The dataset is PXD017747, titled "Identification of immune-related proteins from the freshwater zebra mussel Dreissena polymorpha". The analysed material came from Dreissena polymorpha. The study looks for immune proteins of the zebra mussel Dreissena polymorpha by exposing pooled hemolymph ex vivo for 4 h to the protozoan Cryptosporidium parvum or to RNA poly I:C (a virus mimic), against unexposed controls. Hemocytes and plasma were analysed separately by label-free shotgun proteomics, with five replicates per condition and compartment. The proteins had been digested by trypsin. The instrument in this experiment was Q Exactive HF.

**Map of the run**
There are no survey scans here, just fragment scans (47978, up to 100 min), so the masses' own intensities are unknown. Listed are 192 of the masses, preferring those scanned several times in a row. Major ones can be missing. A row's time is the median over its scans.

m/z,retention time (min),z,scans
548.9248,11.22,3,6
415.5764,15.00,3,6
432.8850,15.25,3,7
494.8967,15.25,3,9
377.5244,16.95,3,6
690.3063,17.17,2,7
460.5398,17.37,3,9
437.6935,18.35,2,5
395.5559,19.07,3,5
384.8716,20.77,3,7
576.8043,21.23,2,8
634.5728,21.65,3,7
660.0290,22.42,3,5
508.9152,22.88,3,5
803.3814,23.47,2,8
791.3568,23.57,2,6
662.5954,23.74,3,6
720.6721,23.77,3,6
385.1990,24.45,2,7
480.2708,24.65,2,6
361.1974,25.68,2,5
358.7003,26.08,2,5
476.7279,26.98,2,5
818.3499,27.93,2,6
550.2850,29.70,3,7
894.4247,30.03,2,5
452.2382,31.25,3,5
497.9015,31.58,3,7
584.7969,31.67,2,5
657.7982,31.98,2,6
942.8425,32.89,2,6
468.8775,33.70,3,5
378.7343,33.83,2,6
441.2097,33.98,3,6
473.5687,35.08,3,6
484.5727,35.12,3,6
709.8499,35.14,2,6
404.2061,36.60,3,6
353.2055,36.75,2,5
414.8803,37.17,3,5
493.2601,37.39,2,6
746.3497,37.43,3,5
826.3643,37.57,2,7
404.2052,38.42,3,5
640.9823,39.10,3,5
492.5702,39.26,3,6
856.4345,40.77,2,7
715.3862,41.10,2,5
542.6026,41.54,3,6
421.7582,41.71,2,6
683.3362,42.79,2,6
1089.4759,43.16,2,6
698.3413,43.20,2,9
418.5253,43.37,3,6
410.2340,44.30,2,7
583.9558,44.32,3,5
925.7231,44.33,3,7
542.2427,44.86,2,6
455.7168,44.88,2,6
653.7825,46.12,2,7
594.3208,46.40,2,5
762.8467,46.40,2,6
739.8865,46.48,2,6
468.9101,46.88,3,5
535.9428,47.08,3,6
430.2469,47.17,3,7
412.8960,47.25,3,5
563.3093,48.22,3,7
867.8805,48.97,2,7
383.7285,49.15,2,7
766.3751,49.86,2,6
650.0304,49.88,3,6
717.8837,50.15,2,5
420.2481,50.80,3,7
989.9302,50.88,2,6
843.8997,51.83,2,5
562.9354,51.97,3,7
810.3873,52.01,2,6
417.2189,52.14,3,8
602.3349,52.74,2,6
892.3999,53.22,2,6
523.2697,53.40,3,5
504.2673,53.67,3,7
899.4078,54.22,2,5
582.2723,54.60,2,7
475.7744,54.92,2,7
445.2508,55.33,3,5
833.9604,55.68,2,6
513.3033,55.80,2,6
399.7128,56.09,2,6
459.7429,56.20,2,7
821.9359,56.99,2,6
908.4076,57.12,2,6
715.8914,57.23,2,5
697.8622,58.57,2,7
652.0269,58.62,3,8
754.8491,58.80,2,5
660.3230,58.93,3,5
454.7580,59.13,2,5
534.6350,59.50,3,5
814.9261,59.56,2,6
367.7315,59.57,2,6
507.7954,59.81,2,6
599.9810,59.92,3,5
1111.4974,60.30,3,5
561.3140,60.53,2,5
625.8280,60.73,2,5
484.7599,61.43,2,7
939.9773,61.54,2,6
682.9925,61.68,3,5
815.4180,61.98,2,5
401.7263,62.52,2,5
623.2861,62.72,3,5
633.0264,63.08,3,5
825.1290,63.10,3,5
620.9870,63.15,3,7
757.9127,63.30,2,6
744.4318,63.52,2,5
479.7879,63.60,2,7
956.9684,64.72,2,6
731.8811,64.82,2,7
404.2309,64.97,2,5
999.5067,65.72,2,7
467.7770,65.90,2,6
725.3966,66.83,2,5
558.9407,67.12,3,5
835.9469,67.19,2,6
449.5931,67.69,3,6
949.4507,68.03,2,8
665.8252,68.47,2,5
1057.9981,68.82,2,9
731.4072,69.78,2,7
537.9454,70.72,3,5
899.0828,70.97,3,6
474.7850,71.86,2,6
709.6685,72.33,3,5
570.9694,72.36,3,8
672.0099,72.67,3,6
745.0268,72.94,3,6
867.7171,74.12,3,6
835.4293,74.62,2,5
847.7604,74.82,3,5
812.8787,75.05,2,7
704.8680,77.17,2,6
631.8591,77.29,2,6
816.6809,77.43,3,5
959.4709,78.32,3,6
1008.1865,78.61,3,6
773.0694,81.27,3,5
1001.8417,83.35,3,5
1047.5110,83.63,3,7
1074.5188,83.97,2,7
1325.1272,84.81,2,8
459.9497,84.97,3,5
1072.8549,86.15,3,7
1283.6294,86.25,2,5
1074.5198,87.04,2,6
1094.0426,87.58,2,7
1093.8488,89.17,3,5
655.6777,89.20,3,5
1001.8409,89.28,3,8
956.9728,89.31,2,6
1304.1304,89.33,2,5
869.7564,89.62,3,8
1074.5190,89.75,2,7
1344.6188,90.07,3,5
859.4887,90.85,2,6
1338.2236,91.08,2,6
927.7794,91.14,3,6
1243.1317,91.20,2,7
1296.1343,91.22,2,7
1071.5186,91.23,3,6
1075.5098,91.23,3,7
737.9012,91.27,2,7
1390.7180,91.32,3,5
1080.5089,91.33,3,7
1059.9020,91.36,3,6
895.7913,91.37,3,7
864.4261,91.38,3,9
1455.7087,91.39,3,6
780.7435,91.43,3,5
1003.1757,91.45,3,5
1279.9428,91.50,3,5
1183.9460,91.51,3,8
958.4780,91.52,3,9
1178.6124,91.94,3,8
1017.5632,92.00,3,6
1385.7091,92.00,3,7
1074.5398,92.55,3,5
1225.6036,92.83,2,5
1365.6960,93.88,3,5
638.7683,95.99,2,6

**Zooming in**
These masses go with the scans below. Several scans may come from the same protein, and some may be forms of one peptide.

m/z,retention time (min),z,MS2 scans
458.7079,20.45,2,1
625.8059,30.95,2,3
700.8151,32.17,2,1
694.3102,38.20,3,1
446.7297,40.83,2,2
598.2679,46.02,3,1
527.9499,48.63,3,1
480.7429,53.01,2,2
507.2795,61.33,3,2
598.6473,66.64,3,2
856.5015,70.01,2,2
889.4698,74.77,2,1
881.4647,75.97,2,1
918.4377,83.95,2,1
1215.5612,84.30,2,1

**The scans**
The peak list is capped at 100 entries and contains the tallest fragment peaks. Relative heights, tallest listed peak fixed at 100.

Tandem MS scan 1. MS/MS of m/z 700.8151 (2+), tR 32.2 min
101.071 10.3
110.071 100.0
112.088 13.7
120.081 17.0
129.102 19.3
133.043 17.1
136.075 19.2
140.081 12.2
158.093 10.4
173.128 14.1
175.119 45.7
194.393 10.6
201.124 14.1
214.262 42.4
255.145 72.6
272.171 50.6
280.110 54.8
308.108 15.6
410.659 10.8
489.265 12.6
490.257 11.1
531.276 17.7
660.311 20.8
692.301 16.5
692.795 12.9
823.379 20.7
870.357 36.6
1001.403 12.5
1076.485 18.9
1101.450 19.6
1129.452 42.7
Proposed sequence: C[Carbamidomethyl]FNRYEMQPR
How sure: 0.99
Source protein: a variant or close relative of Metalloendopeptidase (DPMN_149958, A0A9D4FCS7)
Ion assignments: 255.145 (y2-NH3) | 280.110 (a2) | 272.171 (y2) | 175.119 (y1) | 1129.452 (b8) | 870.357 (b6) | 660.311 (y5) | 823.379 (y6) | 136.075 (imm. Y) | 1076.485 (y8-NH3) | 531.276 (y4) | 133.043 (a1) | 120.081 (imm. F) | 692.301 (parent-NH3²⁺) | 308.108 (b2) | 112.088 (imm. R-NH3) | 1001.403 (b7) | 158.093 (y1-NH3) | 101.071 (imm. Q)

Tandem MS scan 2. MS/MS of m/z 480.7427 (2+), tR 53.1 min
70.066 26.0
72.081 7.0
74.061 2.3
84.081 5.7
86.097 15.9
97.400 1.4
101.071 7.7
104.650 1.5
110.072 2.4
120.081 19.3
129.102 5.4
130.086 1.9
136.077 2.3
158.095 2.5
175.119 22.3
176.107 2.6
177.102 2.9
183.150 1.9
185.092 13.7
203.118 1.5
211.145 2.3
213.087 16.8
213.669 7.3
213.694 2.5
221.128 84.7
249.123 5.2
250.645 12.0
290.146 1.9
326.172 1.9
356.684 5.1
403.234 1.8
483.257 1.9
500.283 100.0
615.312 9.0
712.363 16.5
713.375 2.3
Proposed sequence: TFPDPIDR
How sure: 0.99
Source protein: Uncharacterized protein (DPMN_045065, A0A9D4I114)
Ion assignments: 500.283 (y4) | 221.128 (a2) | 70.066 (imm. P) | 175.119 (y1) | 120.081 (imm. F) | 213.087 (internal PD) | 712.363 (y6) | 86.097 (imm. L/I) | 185.092 (internal PD-CO) | 250.645 (y4²⁺) | 615.312 (y5) | 249.123 (b2) | 356.684 (y6²⁺) | 158.095 (y1-NH3) | 74.061 (a1) | 211.145 (internal PI) | 183.150 (internal PI-CO) | 483.257 (y4-NH3) | 326.172 (internal DPI) | 290.146 (y2) | 403.234 (y3)

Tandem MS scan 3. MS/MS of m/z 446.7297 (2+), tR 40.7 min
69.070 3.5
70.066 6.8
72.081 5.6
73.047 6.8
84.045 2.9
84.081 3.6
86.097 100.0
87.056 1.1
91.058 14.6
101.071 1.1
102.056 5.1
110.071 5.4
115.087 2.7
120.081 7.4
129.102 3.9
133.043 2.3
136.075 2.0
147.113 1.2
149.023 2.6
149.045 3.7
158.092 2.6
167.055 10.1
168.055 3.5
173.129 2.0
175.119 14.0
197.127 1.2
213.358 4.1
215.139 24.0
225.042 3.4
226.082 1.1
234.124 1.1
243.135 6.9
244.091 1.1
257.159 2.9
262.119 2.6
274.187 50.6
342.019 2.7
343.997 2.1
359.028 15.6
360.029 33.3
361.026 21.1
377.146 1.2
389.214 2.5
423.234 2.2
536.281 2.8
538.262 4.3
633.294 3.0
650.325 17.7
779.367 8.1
Proposed sequence: IENFDVR
How sure: 0.99
Source protein: Metalloendopeptidase (DPMN_149958, A0A9D4FCS7)
Ion assignments: 86.097 (imm. L/I) | 274.187 (y2) | 215.139 (a2) | 650.325 (y5) | 175.119 (y1) | 779.367 (y6) | 120.081 (imm. F) | 243.135 (b2) | 72.081 (imm. V) | 102.056 (imm. E) | 633.294 (y5-NH3) | 84.045 (imm. E-H2O) | 257.159 (y2-NH3) | 536.281 (y4) | 262.119 (internal NF) | 158.092 (y1-NH3) | 389.214 (y3) | 377.146 (internal NFD) | 87.056 (imm. N) | 244.091 (internal EN) | 234.124 (internal NF-CO) | 226.082 (internal EN-H2O)

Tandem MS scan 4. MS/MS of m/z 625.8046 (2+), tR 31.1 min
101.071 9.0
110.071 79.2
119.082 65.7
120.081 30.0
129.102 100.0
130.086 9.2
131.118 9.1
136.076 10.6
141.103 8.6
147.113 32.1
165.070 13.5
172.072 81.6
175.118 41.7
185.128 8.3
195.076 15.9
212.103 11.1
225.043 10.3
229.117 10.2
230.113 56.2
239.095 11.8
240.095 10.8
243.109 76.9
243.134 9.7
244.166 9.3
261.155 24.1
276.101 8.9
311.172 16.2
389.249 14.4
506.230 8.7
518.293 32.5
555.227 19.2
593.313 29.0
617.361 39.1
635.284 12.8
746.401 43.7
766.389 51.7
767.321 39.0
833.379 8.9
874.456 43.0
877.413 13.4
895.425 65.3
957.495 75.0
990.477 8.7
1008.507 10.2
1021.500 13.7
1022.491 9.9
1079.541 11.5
Proposed sequence: TQM[Oxidation]QEVETLR
How sure: 0.99
Source protein: C1q domain-containing protein (DPMN_154578, A0A9D4FLD1)
Ion assignments: 957.495 (y8-CH4SO) | 230.113 (b2) | 746.401 (y6) | 874.456 (y7) | 175.118 (y1) | 617.361 (y5) | 518.293 (y4) | 389.249 (y3) | 1021.500 (y8) | 212.103 (b2-H2O) | 101.071 (imm. Q)

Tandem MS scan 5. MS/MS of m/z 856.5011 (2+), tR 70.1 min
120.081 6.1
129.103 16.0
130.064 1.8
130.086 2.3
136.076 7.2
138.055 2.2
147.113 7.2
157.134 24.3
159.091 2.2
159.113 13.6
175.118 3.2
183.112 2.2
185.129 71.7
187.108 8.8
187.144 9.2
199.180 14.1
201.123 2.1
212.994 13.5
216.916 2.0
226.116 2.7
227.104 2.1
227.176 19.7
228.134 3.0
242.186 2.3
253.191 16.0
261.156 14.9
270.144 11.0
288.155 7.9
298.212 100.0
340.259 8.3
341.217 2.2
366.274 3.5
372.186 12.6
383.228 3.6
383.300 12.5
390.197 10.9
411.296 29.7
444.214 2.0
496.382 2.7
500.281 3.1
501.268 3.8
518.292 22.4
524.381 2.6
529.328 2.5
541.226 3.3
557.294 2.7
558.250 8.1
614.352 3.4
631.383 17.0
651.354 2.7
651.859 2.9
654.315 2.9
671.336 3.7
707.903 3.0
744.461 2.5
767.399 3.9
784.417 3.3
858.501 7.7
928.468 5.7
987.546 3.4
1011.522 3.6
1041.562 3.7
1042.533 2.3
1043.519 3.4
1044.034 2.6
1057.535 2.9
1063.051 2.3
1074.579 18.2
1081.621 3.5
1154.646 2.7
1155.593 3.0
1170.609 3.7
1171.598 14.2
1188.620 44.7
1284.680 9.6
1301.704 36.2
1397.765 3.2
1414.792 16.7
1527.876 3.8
Proposed sequence: not identified

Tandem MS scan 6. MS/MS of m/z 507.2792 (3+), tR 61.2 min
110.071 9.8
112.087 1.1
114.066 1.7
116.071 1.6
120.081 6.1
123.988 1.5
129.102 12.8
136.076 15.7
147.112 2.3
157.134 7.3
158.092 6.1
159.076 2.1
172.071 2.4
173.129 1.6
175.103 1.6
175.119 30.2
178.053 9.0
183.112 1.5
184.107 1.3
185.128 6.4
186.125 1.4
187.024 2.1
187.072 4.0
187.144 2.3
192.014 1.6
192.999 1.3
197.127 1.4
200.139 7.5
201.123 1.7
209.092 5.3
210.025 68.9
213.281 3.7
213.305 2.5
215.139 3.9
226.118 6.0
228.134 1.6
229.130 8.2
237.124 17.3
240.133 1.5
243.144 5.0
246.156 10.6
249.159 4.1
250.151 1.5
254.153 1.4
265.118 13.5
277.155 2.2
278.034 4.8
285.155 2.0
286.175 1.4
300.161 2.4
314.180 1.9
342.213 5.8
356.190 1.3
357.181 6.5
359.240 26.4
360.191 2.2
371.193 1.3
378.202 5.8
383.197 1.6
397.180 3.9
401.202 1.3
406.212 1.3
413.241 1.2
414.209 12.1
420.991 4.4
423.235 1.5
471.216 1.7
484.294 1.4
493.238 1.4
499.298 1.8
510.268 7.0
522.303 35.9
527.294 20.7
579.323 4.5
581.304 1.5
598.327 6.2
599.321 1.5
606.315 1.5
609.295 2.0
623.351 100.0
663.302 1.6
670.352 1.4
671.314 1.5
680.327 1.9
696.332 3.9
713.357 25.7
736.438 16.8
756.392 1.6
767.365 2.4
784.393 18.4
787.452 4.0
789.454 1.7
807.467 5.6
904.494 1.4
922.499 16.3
Proposed sequence: NKGNLADAITYIAR
How sure: 0.99
Source protein: Uncharacterized protein (DPMN_045065, A0A9D4I114)
Ion assignments: 623.351 (y5) | 522.303 (y4) | 175.119 (y1) | 359.240 (y3) | 713.357 (b7) | 527.294 (b5) | 784.393 (b8) | 237.124 (internal TY-CO) | 736.438 (y6) | 922.499 (y8) | 136.076 (imm. Y) | 265.118 (internal TY) | 414.209 (b4) | 246.156 (y2) | 229.130 (y2-NH3) | 200.139 (internal NL-CO) | 157.134 (internal LA-CO) | 510.268 (b5-NH3) | 357.181 (b7²⁺) | 185.128 (internal LA) | 598.327 (b6) | 158.092 (y1-NH3) | 226.118 (b2-NH3) | 342.213 (y3-NH3) | 378.202 (internal ITY) | 807.467 (y7) | 243.144 (b2) | 249.159 (internal YI-CO) | 187.072 (internal AD) | 397.180 (b4-NH3) | 215.139 (internal IT) | 696.332 (b7-NH3) | 767.365 (b8-NH3) | 172.071 (internal GN) | 187.144 (internal IT-CO) | 277.155 (internal YI) | 360.191 (internal ITY-H2O) | 159.076 (internal AD-CO) | 285.155 (internal GNL) | 499.298 (a5) | 789.454 (y7-H2O) | 228.134 (internal NL) | 581.304 (b11²⁺) | 186.125 (internal KG) | 286.175 (internal AIT) | 904.494 (y8-H2O) | 197.127 (internal IT-H2O) | 371.193 (internal LADA) | 356.190 (internal GNLA) | 401.202 (internal DAIT) | 112.087 (imm. R-NH3)

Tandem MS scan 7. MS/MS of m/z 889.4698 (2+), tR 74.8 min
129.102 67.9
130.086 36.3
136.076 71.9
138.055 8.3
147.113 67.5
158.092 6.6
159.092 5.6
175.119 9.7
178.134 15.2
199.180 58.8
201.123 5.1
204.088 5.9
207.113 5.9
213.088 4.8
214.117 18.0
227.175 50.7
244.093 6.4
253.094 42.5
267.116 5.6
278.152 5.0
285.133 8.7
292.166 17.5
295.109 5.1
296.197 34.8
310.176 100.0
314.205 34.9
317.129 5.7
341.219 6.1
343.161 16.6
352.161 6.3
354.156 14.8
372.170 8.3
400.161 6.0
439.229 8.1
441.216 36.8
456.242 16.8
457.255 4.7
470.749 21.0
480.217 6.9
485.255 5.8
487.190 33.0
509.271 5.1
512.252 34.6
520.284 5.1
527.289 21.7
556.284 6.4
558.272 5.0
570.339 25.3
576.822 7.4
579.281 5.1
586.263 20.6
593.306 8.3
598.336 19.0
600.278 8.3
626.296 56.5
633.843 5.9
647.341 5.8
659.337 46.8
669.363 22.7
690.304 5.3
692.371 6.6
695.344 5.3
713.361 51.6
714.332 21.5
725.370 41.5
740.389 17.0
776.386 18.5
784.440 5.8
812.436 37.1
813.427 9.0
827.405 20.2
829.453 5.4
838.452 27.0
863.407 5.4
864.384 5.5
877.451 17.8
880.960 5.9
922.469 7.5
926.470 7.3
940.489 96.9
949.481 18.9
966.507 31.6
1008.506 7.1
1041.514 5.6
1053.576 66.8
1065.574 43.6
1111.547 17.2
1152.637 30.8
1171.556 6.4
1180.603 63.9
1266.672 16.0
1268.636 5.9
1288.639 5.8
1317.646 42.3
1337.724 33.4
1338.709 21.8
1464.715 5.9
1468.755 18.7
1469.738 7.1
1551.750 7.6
Proposed sequence: LLSFHDVQIVNAMYK
How sure: 0.99
Source protein: Metalloendopeptidase (DPMN_149958, A0A9D4FCS7)
Ion assignments: 310.176 (y2) | 940.489 (b8) | 136.076 (imm. Y) | 129.102 (y1-H2O) | 147.113 (y1) | 1053.576 (b9) | 1180.603 (y10) | 199.180 (a2) | 626.296 (y5) | 713.361 (b6) | 227.175 (b2) | 659.337 (y11²⁺) | 1065.574 (y9) | 253.094 (internal HD) | 1317.646 (y11) | 725.370 (y6) | 812.436 (b7) | 441.216 (y3) | 130.086 (y1-NH3) | 314.205 (b3) | 296.197 (b3-H2O) | 512.252 (y4) | 1337.724 (b12) | 487.190 (internal SFHD) | 966.507 (y8) | 1152.637 (b10) | 838.452 (y7) | 570.339 (a5) | 669.363 (b12²⁺) | 527.289 (b9²⁺) | 470.749 (b8²⁺) | 598.336 (b5) | 949.481 (y8-NH3) | 1468.755 (b13) | 776.386 (y13²⁺) | 214.117 (internal VN) | 292.166 (y2-H2O) | 456.242 (internal DVQI) | 343.161 (internal DVQ) | 1266.672 (b11) | 354.156 (internal SFH-H2O) | 285.133 (internal FH) | 372.170 (internal SFH) | 1551.750 (y13) | 922.469 (b8-H2O) | 576.822 (b10²⁺) | 480.217 (internal HDVQ) | 352.161 (internal HDV) | 341.219 (internal VQI) | 400.161 (internal FHD) | 1464.715 (y12) | 880.960 (parent-NH3²⁺) | 633.843 (b11²⁺) | 784.440 (a7) | 317.129 (internal NAM) | 267.116 (internal MY-CO) | 695.344 (b6-H2O) | 295.109 (internal MY) | 201.123 (internal LS)

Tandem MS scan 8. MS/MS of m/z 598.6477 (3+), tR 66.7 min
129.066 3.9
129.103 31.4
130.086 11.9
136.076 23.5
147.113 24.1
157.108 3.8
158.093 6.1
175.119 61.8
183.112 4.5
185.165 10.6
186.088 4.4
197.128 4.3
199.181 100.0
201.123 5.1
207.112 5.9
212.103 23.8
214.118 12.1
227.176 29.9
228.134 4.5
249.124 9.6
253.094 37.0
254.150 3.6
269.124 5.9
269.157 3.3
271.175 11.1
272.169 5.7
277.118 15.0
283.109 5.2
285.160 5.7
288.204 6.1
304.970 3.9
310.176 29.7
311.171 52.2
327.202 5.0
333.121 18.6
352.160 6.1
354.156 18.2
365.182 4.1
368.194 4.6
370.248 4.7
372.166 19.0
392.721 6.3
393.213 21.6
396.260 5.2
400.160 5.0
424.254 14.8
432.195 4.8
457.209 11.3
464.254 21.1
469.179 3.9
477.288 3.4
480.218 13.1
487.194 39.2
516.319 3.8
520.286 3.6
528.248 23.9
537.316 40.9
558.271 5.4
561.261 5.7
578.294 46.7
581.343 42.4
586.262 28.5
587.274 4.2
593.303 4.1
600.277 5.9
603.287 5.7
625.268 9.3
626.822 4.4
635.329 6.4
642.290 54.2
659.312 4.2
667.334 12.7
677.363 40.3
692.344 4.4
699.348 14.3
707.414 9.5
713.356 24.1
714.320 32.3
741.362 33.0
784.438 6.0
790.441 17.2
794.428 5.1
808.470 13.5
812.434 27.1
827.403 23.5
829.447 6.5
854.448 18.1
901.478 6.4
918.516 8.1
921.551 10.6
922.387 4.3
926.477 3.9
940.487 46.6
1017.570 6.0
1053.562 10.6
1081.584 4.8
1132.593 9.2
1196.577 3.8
Against scan 7, this peptide measures about 16.00 Da heavier. The peaks in common include scan 7's b2, b6, b7, b8, b9, y1 and y2. Shifted by that mass: that scan's y3 to 457.209, y4 to 528.248, y5 to 642.290, y6 to 741.362, y7 to 854.448.
Proposed sequence: LLSFHDVQIVNAM[Oxidation]YK
How sure: 0.99
Source protein: Metalloendopeptidase (DPMN_149958, A0A9D4FCS7)
Ion assignments: 199.181 (a2) | 642.290 (y5) | 578.294 (y5-CH4SO) | 940.487 (b8) | 677.363 (y6-CH4SO) | 487.194 (internal SFHD) | 741.362 (y6) | 129.103 (y1-H2O) | 227.176 (b2) | 310.176 (y2) | 812.434 (b7) | 147.113 (y1) | 713.356 (b6) | 528.248 (y4) | 136.076 (imm. Y) | 393.213 (y3-CH4SO) | 464.254 (y4-CH4SO) | 372.166 (internal SFH) | 333.121 (internal NAM[Oxidation]) | 354.156 (internal SFH-H2O) | 854.448 (y7) | 790.441 (y7-CH4SO) | 480.218 (internal HDVQ) | 667.334 (y11²⁺) | 130.086 (y1-NH3) | 457.209 (y3) | 1053.562 (b9) | 625.268 (y5-NH3) | 1132.593 (y10-CH4SO) | 635.329 (y11-CH4SO²⁺) | 352.160 (internal HDV) | 1017.570 (y9-CH4SO) | 784.438 (a7) | 794.428 (b7-H2O) | 400.160 (internal FHD) | 327.202 (internal IVN) | 1081.584 (y9) | 1196.577 (y10)

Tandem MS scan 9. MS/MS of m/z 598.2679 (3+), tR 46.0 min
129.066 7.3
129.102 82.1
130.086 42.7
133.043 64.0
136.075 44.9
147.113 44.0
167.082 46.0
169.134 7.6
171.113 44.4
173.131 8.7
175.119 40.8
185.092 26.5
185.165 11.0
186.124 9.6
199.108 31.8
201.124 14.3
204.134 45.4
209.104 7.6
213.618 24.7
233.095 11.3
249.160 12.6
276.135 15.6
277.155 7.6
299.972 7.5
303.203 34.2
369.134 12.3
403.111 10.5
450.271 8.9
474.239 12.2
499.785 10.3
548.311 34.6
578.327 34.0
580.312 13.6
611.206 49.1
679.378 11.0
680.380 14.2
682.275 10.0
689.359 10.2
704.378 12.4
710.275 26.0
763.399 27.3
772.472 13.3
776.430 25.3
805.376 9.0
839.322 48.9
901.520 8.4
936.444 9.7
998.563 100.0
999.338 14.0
Proposed sequence: EMC[Carbamidomethyl]AHVEC[Carbamidomethyl]PTGAFVGK
How sure: 0.98
Source protein: Metalloendopeptidase (DPMN_149958, A0A9D4FCS7)
Ion assignments: 129.102 (y1-H2O) | 133.043 (imm. C(cam)) | 611.206 (b5-H2O) | 839.322 (b7-H2O) | 204.134 (y2) | 147.113 (y1) | 130.086 (y1-NH3) | 303.203 (y3) | 578.327 (y6) | 710.275 (b6-H2O) | 776.430 (y8) | 276.135 (internal GAF) | 369.134 (internal C[Carbamidomethyl]AH) | 233.095 (a2) | 679.378 (y7) | 403.111 (b3-H2O) | 186.124 (y2-H2O) | 450.271 (y4)

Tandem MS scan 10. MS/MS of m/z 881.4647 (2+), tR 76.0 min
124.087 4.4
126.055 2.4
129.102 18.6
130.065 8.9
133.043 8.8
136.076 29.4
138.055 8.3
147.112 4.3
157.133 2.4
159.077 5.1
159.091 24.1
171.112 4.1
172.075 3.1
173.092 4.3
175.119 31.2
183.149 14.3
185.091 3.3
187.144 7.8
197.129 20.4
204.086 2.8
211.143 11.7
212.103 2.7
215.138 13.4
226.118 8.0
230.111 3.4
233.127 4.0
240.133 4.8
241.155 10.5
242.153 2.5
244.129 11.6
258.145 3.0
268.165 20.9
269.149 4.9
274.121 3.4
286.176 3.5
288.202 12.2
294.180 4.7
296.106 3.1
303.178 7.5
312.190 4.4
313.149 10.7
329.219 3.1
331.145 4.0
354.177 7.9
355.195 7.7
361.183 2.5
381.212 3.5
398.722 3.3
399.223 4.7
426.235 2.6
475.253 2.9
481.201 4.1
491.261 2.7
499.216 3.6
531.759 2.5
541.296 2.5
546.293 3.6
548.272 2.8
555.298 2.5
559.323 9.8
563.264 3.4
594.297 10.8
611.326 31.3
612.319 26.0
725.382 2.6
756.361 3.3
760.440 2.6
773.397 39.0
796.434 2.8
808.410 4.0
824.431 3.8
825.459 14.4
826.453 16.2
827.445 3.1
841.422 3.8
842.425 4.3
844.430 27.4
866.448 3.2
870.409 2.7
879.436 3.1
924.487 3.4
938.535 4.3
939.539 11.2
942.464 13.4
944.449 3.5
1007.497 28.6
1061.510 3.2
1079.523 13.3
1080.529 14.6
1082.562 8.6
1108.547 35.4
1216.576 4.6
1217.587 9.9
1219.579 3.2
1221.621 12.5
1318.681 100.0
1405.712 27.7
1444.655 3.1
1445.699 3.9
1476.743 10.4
Proposed sequence: ITAASPLTYAPIAMGER
How sure: 0.99
Source protein: Uncharacterized protein (DPMN_031694, A0A9D4RJK0)
Ion assignments: 1318.681 (y12) | 773.397 (y7) | 1108.547 (y10) | 611.326 (y11²⁺) | 175.119 (y1) | 136.076 (imm. Y) | 1007.497 (y9) | 1405.712 (y13) | 844.430 (y8) | 268.165 (b3-H2O) | 197.129 (b2-H2O) | 183.149 (internal PL-CO) | 215.138 (b2) | 1221.621 (y11) | 211.143 (internal PL) | 244.129 (internal TAA) | 1476.743 (y14) | 226.118 (internal TAA-H2O) | 187.144 (a2) | 159.077 (internal AS) | 294.180 (internal PLT-H2O) | 399.223 (internal SPLT) | 312.190 (internal PLT) | 173.092 (internal TA) | 546.293 (internal PLTYA) | 286.176 (b3) | 230.111 (internal AAS) | 563.264 (y5) | 756.361 (y7-NH3) | 185.091 (internal SP) | 475.253 (internal PLTY) | 212.103 (internal AAS-H2O) | 426.235 (b5-H2O) | 541.296 (b6) | 361.183 (y3)

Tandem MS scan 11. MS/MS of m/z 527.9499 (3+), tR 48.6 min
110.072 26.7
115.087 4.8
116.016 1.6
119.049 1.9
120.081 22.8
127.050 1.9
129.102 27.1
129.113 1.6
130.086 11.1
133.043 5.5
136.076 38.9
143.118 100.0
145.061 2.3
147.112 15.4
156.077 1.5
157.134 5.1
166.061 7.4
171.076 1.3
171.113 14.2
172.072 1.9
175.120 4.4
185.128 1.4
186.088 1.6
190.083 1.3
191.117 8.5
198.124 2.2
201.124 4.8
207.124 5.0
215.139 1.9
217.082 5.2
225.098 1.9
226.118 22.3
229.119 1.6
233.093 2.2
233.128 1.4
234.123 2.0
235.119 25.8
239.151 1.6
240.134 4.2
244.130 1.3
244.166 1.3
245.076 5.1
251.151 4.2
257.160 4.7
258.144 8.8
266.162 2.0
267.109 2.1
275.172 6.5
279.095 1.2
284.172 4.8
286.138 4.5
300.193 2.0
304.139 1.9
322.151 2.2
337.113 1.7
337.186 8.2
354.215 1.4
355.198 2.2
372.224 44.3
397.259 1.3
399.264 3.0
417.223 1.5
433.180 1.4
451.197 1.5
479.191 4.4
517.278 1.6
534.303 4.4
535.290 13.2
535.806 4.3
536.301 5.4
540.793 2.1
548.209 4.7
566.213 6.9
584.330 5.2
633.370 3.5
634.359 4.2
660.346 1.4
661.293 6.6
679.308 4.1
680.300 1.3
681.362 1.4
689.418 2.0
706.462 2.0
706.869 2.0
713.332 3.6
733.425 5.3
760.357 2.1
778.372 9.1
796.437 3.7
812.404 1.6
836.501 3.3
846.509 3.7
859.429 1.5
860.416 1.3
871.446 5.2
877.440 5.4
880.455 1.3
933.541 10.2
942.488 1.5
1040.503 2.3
Proposed sequence: GLDEPHSIVVYPQK
How sure: 0.99
Source protein: Uncharacterized protein (DPMN_031694, A0A9D4RJK0)
Ion assignments: 143.118 (a2) | 372.224 (y3) | 136.076 (imm. Y) | 129.102 (y1-H2O) | 110.072 (imm. H) | 235.119 (internal PH) | 226.118 (internal PQ) | 147.112 (y1) | 171.113 (b2) | 535.290 (y4) | 130.086 (y1-NH3) | 933.541 (y8) | 258.144 (a3) | 275.172 (y2) | 733.425 (y6) | 584.330 (y10²⁺) | 217.082 (internal DE-CO) | 245.076 (internal DE) | 207.124 (internal PH-CO) | 201.124 (internal SI) | 257.160 (y2-H2O) | 286.138 (b3) | 479.191 (internal DEPH) | 534.303 (internal PHSIV) | 535.806 (y9²⁺) | 634.359 (y5) | 846.509 (y7) | 633.370 (internal PHSIVV) | 355.198 (y3-NH3) | 322.151 (internal PHS) | 198.124 (internal PQ-CO) | 300.193 (internal SIV) | 304.139 (internal PHS-H2O) | 225.098 (internal HS) | 517.278 (y4-H2O) | 229.119 (internal LD) | 451.197 (internal EPHS) | 354.215 (y3-H2O)

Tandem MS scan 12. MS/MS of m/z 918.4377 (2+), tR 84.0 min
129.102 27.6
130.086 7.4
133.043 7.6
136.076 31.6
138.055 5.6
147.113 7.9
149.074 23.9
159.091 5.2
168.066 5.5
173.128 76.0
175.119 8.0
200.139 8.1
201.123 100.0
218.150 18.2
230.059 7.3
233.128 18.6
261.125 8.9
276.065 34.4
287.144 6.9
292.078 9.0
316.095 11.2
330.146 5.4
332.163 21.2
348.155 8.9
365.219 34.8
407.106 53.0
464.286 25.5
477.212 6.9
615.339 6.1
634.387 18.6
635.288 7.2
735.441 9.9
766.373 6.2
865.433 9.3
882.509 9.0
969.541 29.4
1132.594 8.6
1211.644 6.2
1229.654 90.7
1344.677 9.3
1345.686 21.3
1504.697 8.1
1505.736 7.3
Proposed sequence: SLMC[Carbamidomethyl]DPYSFTGIVFAK
How sure: 0.99
Source protein: Uncharacterized protein (DPMN_031694, A0A9D4RJK0)
Ion assignments: 201.123 (b2) | 1229.654 (y11) | 173.128 (a2) | 407.106 (internal MC[Carbamidomethyl]D) | 365.219 (y3) | 276.065 (internal C[Carbamidomethyl]D) | 136.076 (imm. Y) | 969.541 (y9) | 129.102 (y1-H2O) | 464.286 (y4) | 332.163 (b3) | 634.387 (y6) | 233.128 (internal PY-CO) | 218.150 (y2) | 735.441 (y7) | 1344.677 (y12) | 882.509 (y8) | 292.078 (internal MC[Carbamidomethyl]) | 348.155 (internal PYS) | 261.125 (internal PY) | 1132.594 (y10) | 200.139 (y2-H2O) | 1504.697 (y13) | 147.113 (y1) | 133.043 (imm. C(cam)) | 130.086 (y1-NH3) | 1211.644 (y11-H2O) | 615.339 (y11²⁺) | 330.146 (internal PYS-H2O)

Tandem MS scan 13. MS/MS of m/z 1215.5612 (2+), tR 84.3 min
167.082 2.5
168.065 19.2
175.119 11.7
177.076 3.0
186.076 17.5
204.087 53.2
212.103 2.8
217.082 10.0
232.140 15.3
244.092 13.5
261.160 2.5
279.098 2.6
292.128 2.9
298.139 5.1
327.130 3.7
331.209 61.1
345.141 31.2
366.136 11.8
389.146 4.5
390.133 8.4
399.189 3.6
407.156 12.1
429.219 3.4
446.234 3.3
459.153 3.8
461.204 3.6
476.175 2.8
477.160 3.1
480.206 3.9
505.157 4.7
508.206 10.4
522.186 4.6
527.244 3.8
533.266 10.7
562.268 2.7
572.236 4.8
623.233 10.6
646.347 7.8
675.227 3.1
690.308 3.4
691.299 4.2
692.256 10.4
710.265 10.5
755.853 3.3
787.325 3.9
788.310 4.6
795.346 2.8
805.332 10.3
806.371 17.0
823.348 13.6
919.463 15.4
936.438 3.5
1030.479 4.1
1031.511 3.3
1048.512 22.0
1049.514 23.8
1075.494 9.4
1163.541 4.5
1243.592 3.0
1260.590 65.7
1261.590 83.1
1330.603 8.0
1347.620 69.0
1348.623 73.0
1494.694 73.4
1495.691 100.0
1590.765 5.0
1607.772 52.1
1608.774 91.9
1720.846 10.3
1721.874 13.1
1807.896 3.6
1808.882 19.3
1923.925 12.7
Proposed sequence: TDQYDSIIFSPDEIC[Carbamidomethyl]LSDVGR
How sure: 0.99
Source protein: Metalloendopeptidase (DPMN_149958, A0A9D4FCS7)
Ion assignments: 1495.691 (y13 M+1) | 1608.774 (y14 M+1) | 1261.590 (y11 M+1) | 1494.694 (y13) | 1348.623 (y12 M+1) | 1347.620 (y12) | 1260.590 (y11) | 331.209 (y3) | 1607.772 (y14) | 345.141 (b3) | 1049.514 (y9 M+1) | 1048.512 (y9) | 806.371 (y7) | 919.463 (y8) | 232.140 (y2) | 823.348 (b7) | 244.092 (internal DQ) | 407.156 (internal DQY) | 175.119 (y1) | 533.266 (y5) | 623.233 (b5) | 710.265 (b6) | 508.206 (b4) | 692.256 (b6-H2O) | 1720.846 (y15) | 805.332 (b7-H2O) | 217.082 (b2) | 1330.603 (y12-NH3) | 646.347 (y6) | 1590.765 (y14-NH3) | 522.186 (internal DQYD) | 1163.541 (y10) | 480.206 (a4) | 327.130 (b3-H2O) | 1807.896 (y16) | 936.438 (b8) | 446.234 (y4) | 292.128 (internal QY) | 279.098 (internal YD) | 261.160 (internal IF)

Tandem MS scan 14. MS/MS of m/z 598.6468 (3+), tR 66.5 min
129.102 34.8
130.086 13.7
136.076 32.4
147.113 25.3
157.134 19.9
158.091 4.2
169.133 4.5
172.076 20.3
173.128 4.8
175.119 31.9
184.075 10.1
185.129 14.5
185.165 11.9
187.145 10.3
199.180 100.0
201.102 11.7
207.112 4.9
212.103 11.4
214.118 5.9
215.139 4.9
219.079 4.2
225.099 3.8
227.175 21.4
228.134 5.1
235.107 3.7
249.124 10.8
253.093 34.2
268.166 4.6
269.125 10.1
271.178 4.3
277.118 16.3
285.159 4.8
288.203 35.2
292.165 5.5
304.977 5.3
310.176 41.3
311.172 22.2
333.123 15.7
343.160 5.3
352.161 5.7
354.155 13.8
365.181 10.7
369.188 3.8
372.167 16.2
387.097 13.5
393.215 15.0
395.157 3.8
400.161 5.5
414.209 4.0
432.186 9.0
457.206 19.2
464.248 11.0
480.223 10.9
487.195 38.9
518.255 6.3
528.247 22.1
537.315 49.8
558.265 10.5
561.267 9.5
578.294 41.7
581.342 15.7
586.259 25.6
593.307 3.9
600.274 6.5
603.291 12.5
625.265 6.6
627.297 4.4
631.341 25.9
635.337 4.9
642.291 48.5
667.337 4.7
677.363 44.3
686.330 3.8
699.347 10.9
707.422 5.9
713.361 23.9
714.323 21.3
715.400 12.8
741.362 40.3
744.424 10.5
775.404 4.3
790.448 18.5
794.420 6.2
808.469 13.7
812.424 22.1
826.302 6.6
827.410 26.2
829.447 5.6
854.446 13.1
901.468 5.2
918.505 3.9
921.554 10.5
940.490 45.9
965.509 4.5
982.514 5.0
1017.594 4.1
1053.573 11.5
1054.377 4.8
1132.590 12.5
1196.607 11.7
The same precursor as scan 8 and at about the same time. Recurring here: scan 8's y1, y2, y3, y4, y5, y6, y7 and y11²⁺.
Proposed sequence: LLSFHDVQIVNAM[Oxidation]YK
How sure: 0.99
Source protein: Metalloendopeptidase (DPMN_149958, A0A9D4FCS7)
Ion assignments: 199.180 (a2) | 642.291 (y5) | 940.490 (b8) | 677.363 (y6-CH4SO) | 578.294 (y5-CH4SO) | 310.176 (y2) | 741.362 (y6) | 487.195 (internal SFHD) | 129.102 (y1-H2O) | 136.076 (imm. Y) | 147.113 (y1) | 713.361 (b6) | 812.424 (b7) | 528.247 (y4) | 227.175 (b2) | 457.206 (y3) | 790.448 (y7-CH4SO) | 372.167 (internal SFH) | 333.123 (internal NAM[Oxidation]) | 393.215 (y3-CH4SO) | 354.155 (internal SFH-H2O) | 130.086 (y1-NH3) | 854.446 (y7) | 1196.607 (y10) | 1053.573 (b9) | 464.248 (y4-CH4SO) | 480.223 (internal HDVQ) | 625.265 (y5-NH3) | 794.420 (b7-H2O) | 352.161 (internal HDV) | 292.165 (y2-H2O) | 400.161 (internal FHD) | 343.160 (internal DVQ) | 982.514 (y8) | 635.337 (y11-CH4SO²⁺) | 667.337 (y11²⁺) | 918.505 (y8-CH4SO)

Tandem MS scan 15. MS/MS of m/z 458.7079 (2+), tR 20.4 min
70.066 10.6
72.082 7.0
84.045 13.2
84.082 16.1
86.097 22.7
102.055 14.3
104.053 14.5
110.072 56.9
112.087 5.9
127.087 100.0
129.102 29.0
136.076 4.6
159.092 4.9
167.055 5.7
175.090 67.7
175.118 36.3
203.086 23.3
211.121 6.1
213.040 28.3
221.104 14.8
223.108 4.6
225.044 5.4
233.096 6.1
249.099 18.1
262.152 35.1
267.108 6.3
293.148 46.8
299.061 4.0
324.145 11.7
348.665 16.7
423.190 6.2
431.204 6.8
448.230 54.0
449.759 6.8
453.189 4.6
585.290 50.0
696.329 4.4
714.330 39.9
Proposed sequence: AMEHWSR
How sure: 0.99
Source protein: a variant or close relative of Metalloendopeptidase (DPMN_149958, A0A9D4FCS7)
Ion assignments: 175.090 (a2) | 110.072 (imm. H) | 448.230 (y3) | 585.290 (y4) | 293.148 (y4²⁺) | 714.330 (y5) | 175.118 (y1) | 262.152 (y2) | 203.086 (b2) | 249.099 (internal EH-H2O) | 348.665 (y5-H2O²⁺) | 104.053 (imm. M) | 102.055 (imm. E) | 84.045 (imm. E-H2O) | 324.145 (internal HW) | 431.204 (y3-NH3) | 267.108 (internal EH) | 423.190 (y6²⁺) | 112.087 (imm. R-NH3) | 159.092 (imm. W) | 453.189 (internal EHW) | 696.329 (y5-H2O)

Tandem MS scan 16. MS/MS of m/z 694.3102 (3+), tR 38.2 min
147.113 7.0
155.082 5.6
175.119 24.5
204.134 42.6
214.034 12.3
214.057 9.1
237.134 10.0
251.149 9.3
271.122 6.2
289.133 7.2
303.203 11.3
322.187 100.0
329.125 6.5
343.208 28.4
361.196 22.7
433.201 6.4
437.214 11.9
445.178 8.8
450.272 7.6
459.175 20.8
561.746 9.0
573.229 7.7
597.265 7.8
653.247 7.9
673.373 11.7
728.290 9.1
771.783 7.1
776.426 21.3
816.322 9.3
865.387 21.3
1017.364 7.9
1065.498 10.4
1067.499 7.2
Compared with scan 9, the neutral mass is about 288.13 Da heavier. Recurring here: that scan's y1, y2, y3, y4 and y8.
Proposed sequence: C[Carbamidomethyl]KEMC[Carbamidomethyl]AHVEC[Carbamidomethyl]PTGAFVGK
How sure: 0.99
Source protein: Metalloendopeptidase (DPMN_149958, A0A9D4FCS7)
Ion assignments: 204.134 (y2) | 776.426 (y8) | 459.175 (b7²⁺) | 437.214 (internal AHVE) | 303.203 (y3) | 1065.498 (y10) | 816.322 (b14²⁺) | 653.247 (b10²⁺) | 573.229 (b9²⁺) | 450.272 (y4) | 289.133 (b2) | 147.113 (y1) | 271.122 (b2-H2O)

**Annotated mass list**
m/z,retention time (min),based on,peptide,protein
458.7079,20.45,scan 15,AMEHWSR,a variant or close relative of Metalloendopeptidase (A0A9D4FCS7)
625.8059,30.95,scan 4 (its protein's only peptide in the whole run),TQM[Oxidation]QEVETLR,C1q domain-containing protein (A0A9D4FLD1) (rests on one peptide)
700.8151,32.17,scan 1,C[Carbamidomethyl]FNRYEMQPR,a variant or close relative of Metalloendopeptidase (A0A9D4FCS7)
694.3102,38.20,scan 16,C[Carbamidomethyl]KEMC[Carbamidomethyl]AHVEC[Carbamidomethyl]PTGAFVGK,Metalloendopeptidase (A0A9D4FCS7)
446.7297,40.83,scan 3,IENFDVR,Metalloendopeptidase (A0A9D4FCS7)
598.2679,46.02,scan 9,EMC[Carbamidomethyl]AHVEC[Carbamidomethyl]PTGAFVGK,Metalloendopeptidase (A0A9D4FCS7)
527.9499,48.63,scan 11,GLDEPHSIVVYPQK,Uncharacterized protein (A0A9D4RJK0)
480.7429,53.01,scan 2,TFPDPIDR,Uncharacterized protein (A0A9D4I114)
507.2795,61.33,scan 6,NKGNLADAITYIAR,Uncharacterized protein (A0A9D4I114)
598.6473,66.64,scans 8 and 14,LLSFHDVQIVNAM[Oxidation]YK,Metalloendopeptidase (A0A9D4FCS7)
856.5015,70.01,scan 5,no label,-
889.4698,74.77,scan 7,LLSFHDVQIVNAMYK,Metalloendopeptidase (A0A9D4FCS7)
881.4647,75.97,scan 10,ITAASPLTYAPIAMGER,Uncharacterized protein (A0A9D4RJK0)
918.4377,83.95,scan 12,SLMC[Carbamidomethyl]DPYSFTGIVFAK,Uncharacterized protein (A0A9D4RJK0)
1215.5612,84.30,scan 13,TDQYDSIIFSPDEIC[Carbamidomethyl]LSDVGR,Metalloendopeptidase (A0A9D4FCS7)

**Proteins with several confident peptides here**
- Scans 1, 3, 7, 8, 9, 13, 14, 15 and 16: 7 peptides of Metalloendopeptidase (DPMN_149958, A0A9D4FCS7) or of its close relatives.
- Scans 2 and 6: 2 peptides of Uncharacterized protein (DPMN_045065, A0A9D4I114). These scans cover residues 32-39 and 193-206 of its 223 residues.
- Scans 10, 11 and 12: 3 peptides of Uncharacterized protein (DPMN_031694, A0A9D4RJK0). These scans cover residues 57-73, 164-177 and 351-366 of its 543 residues.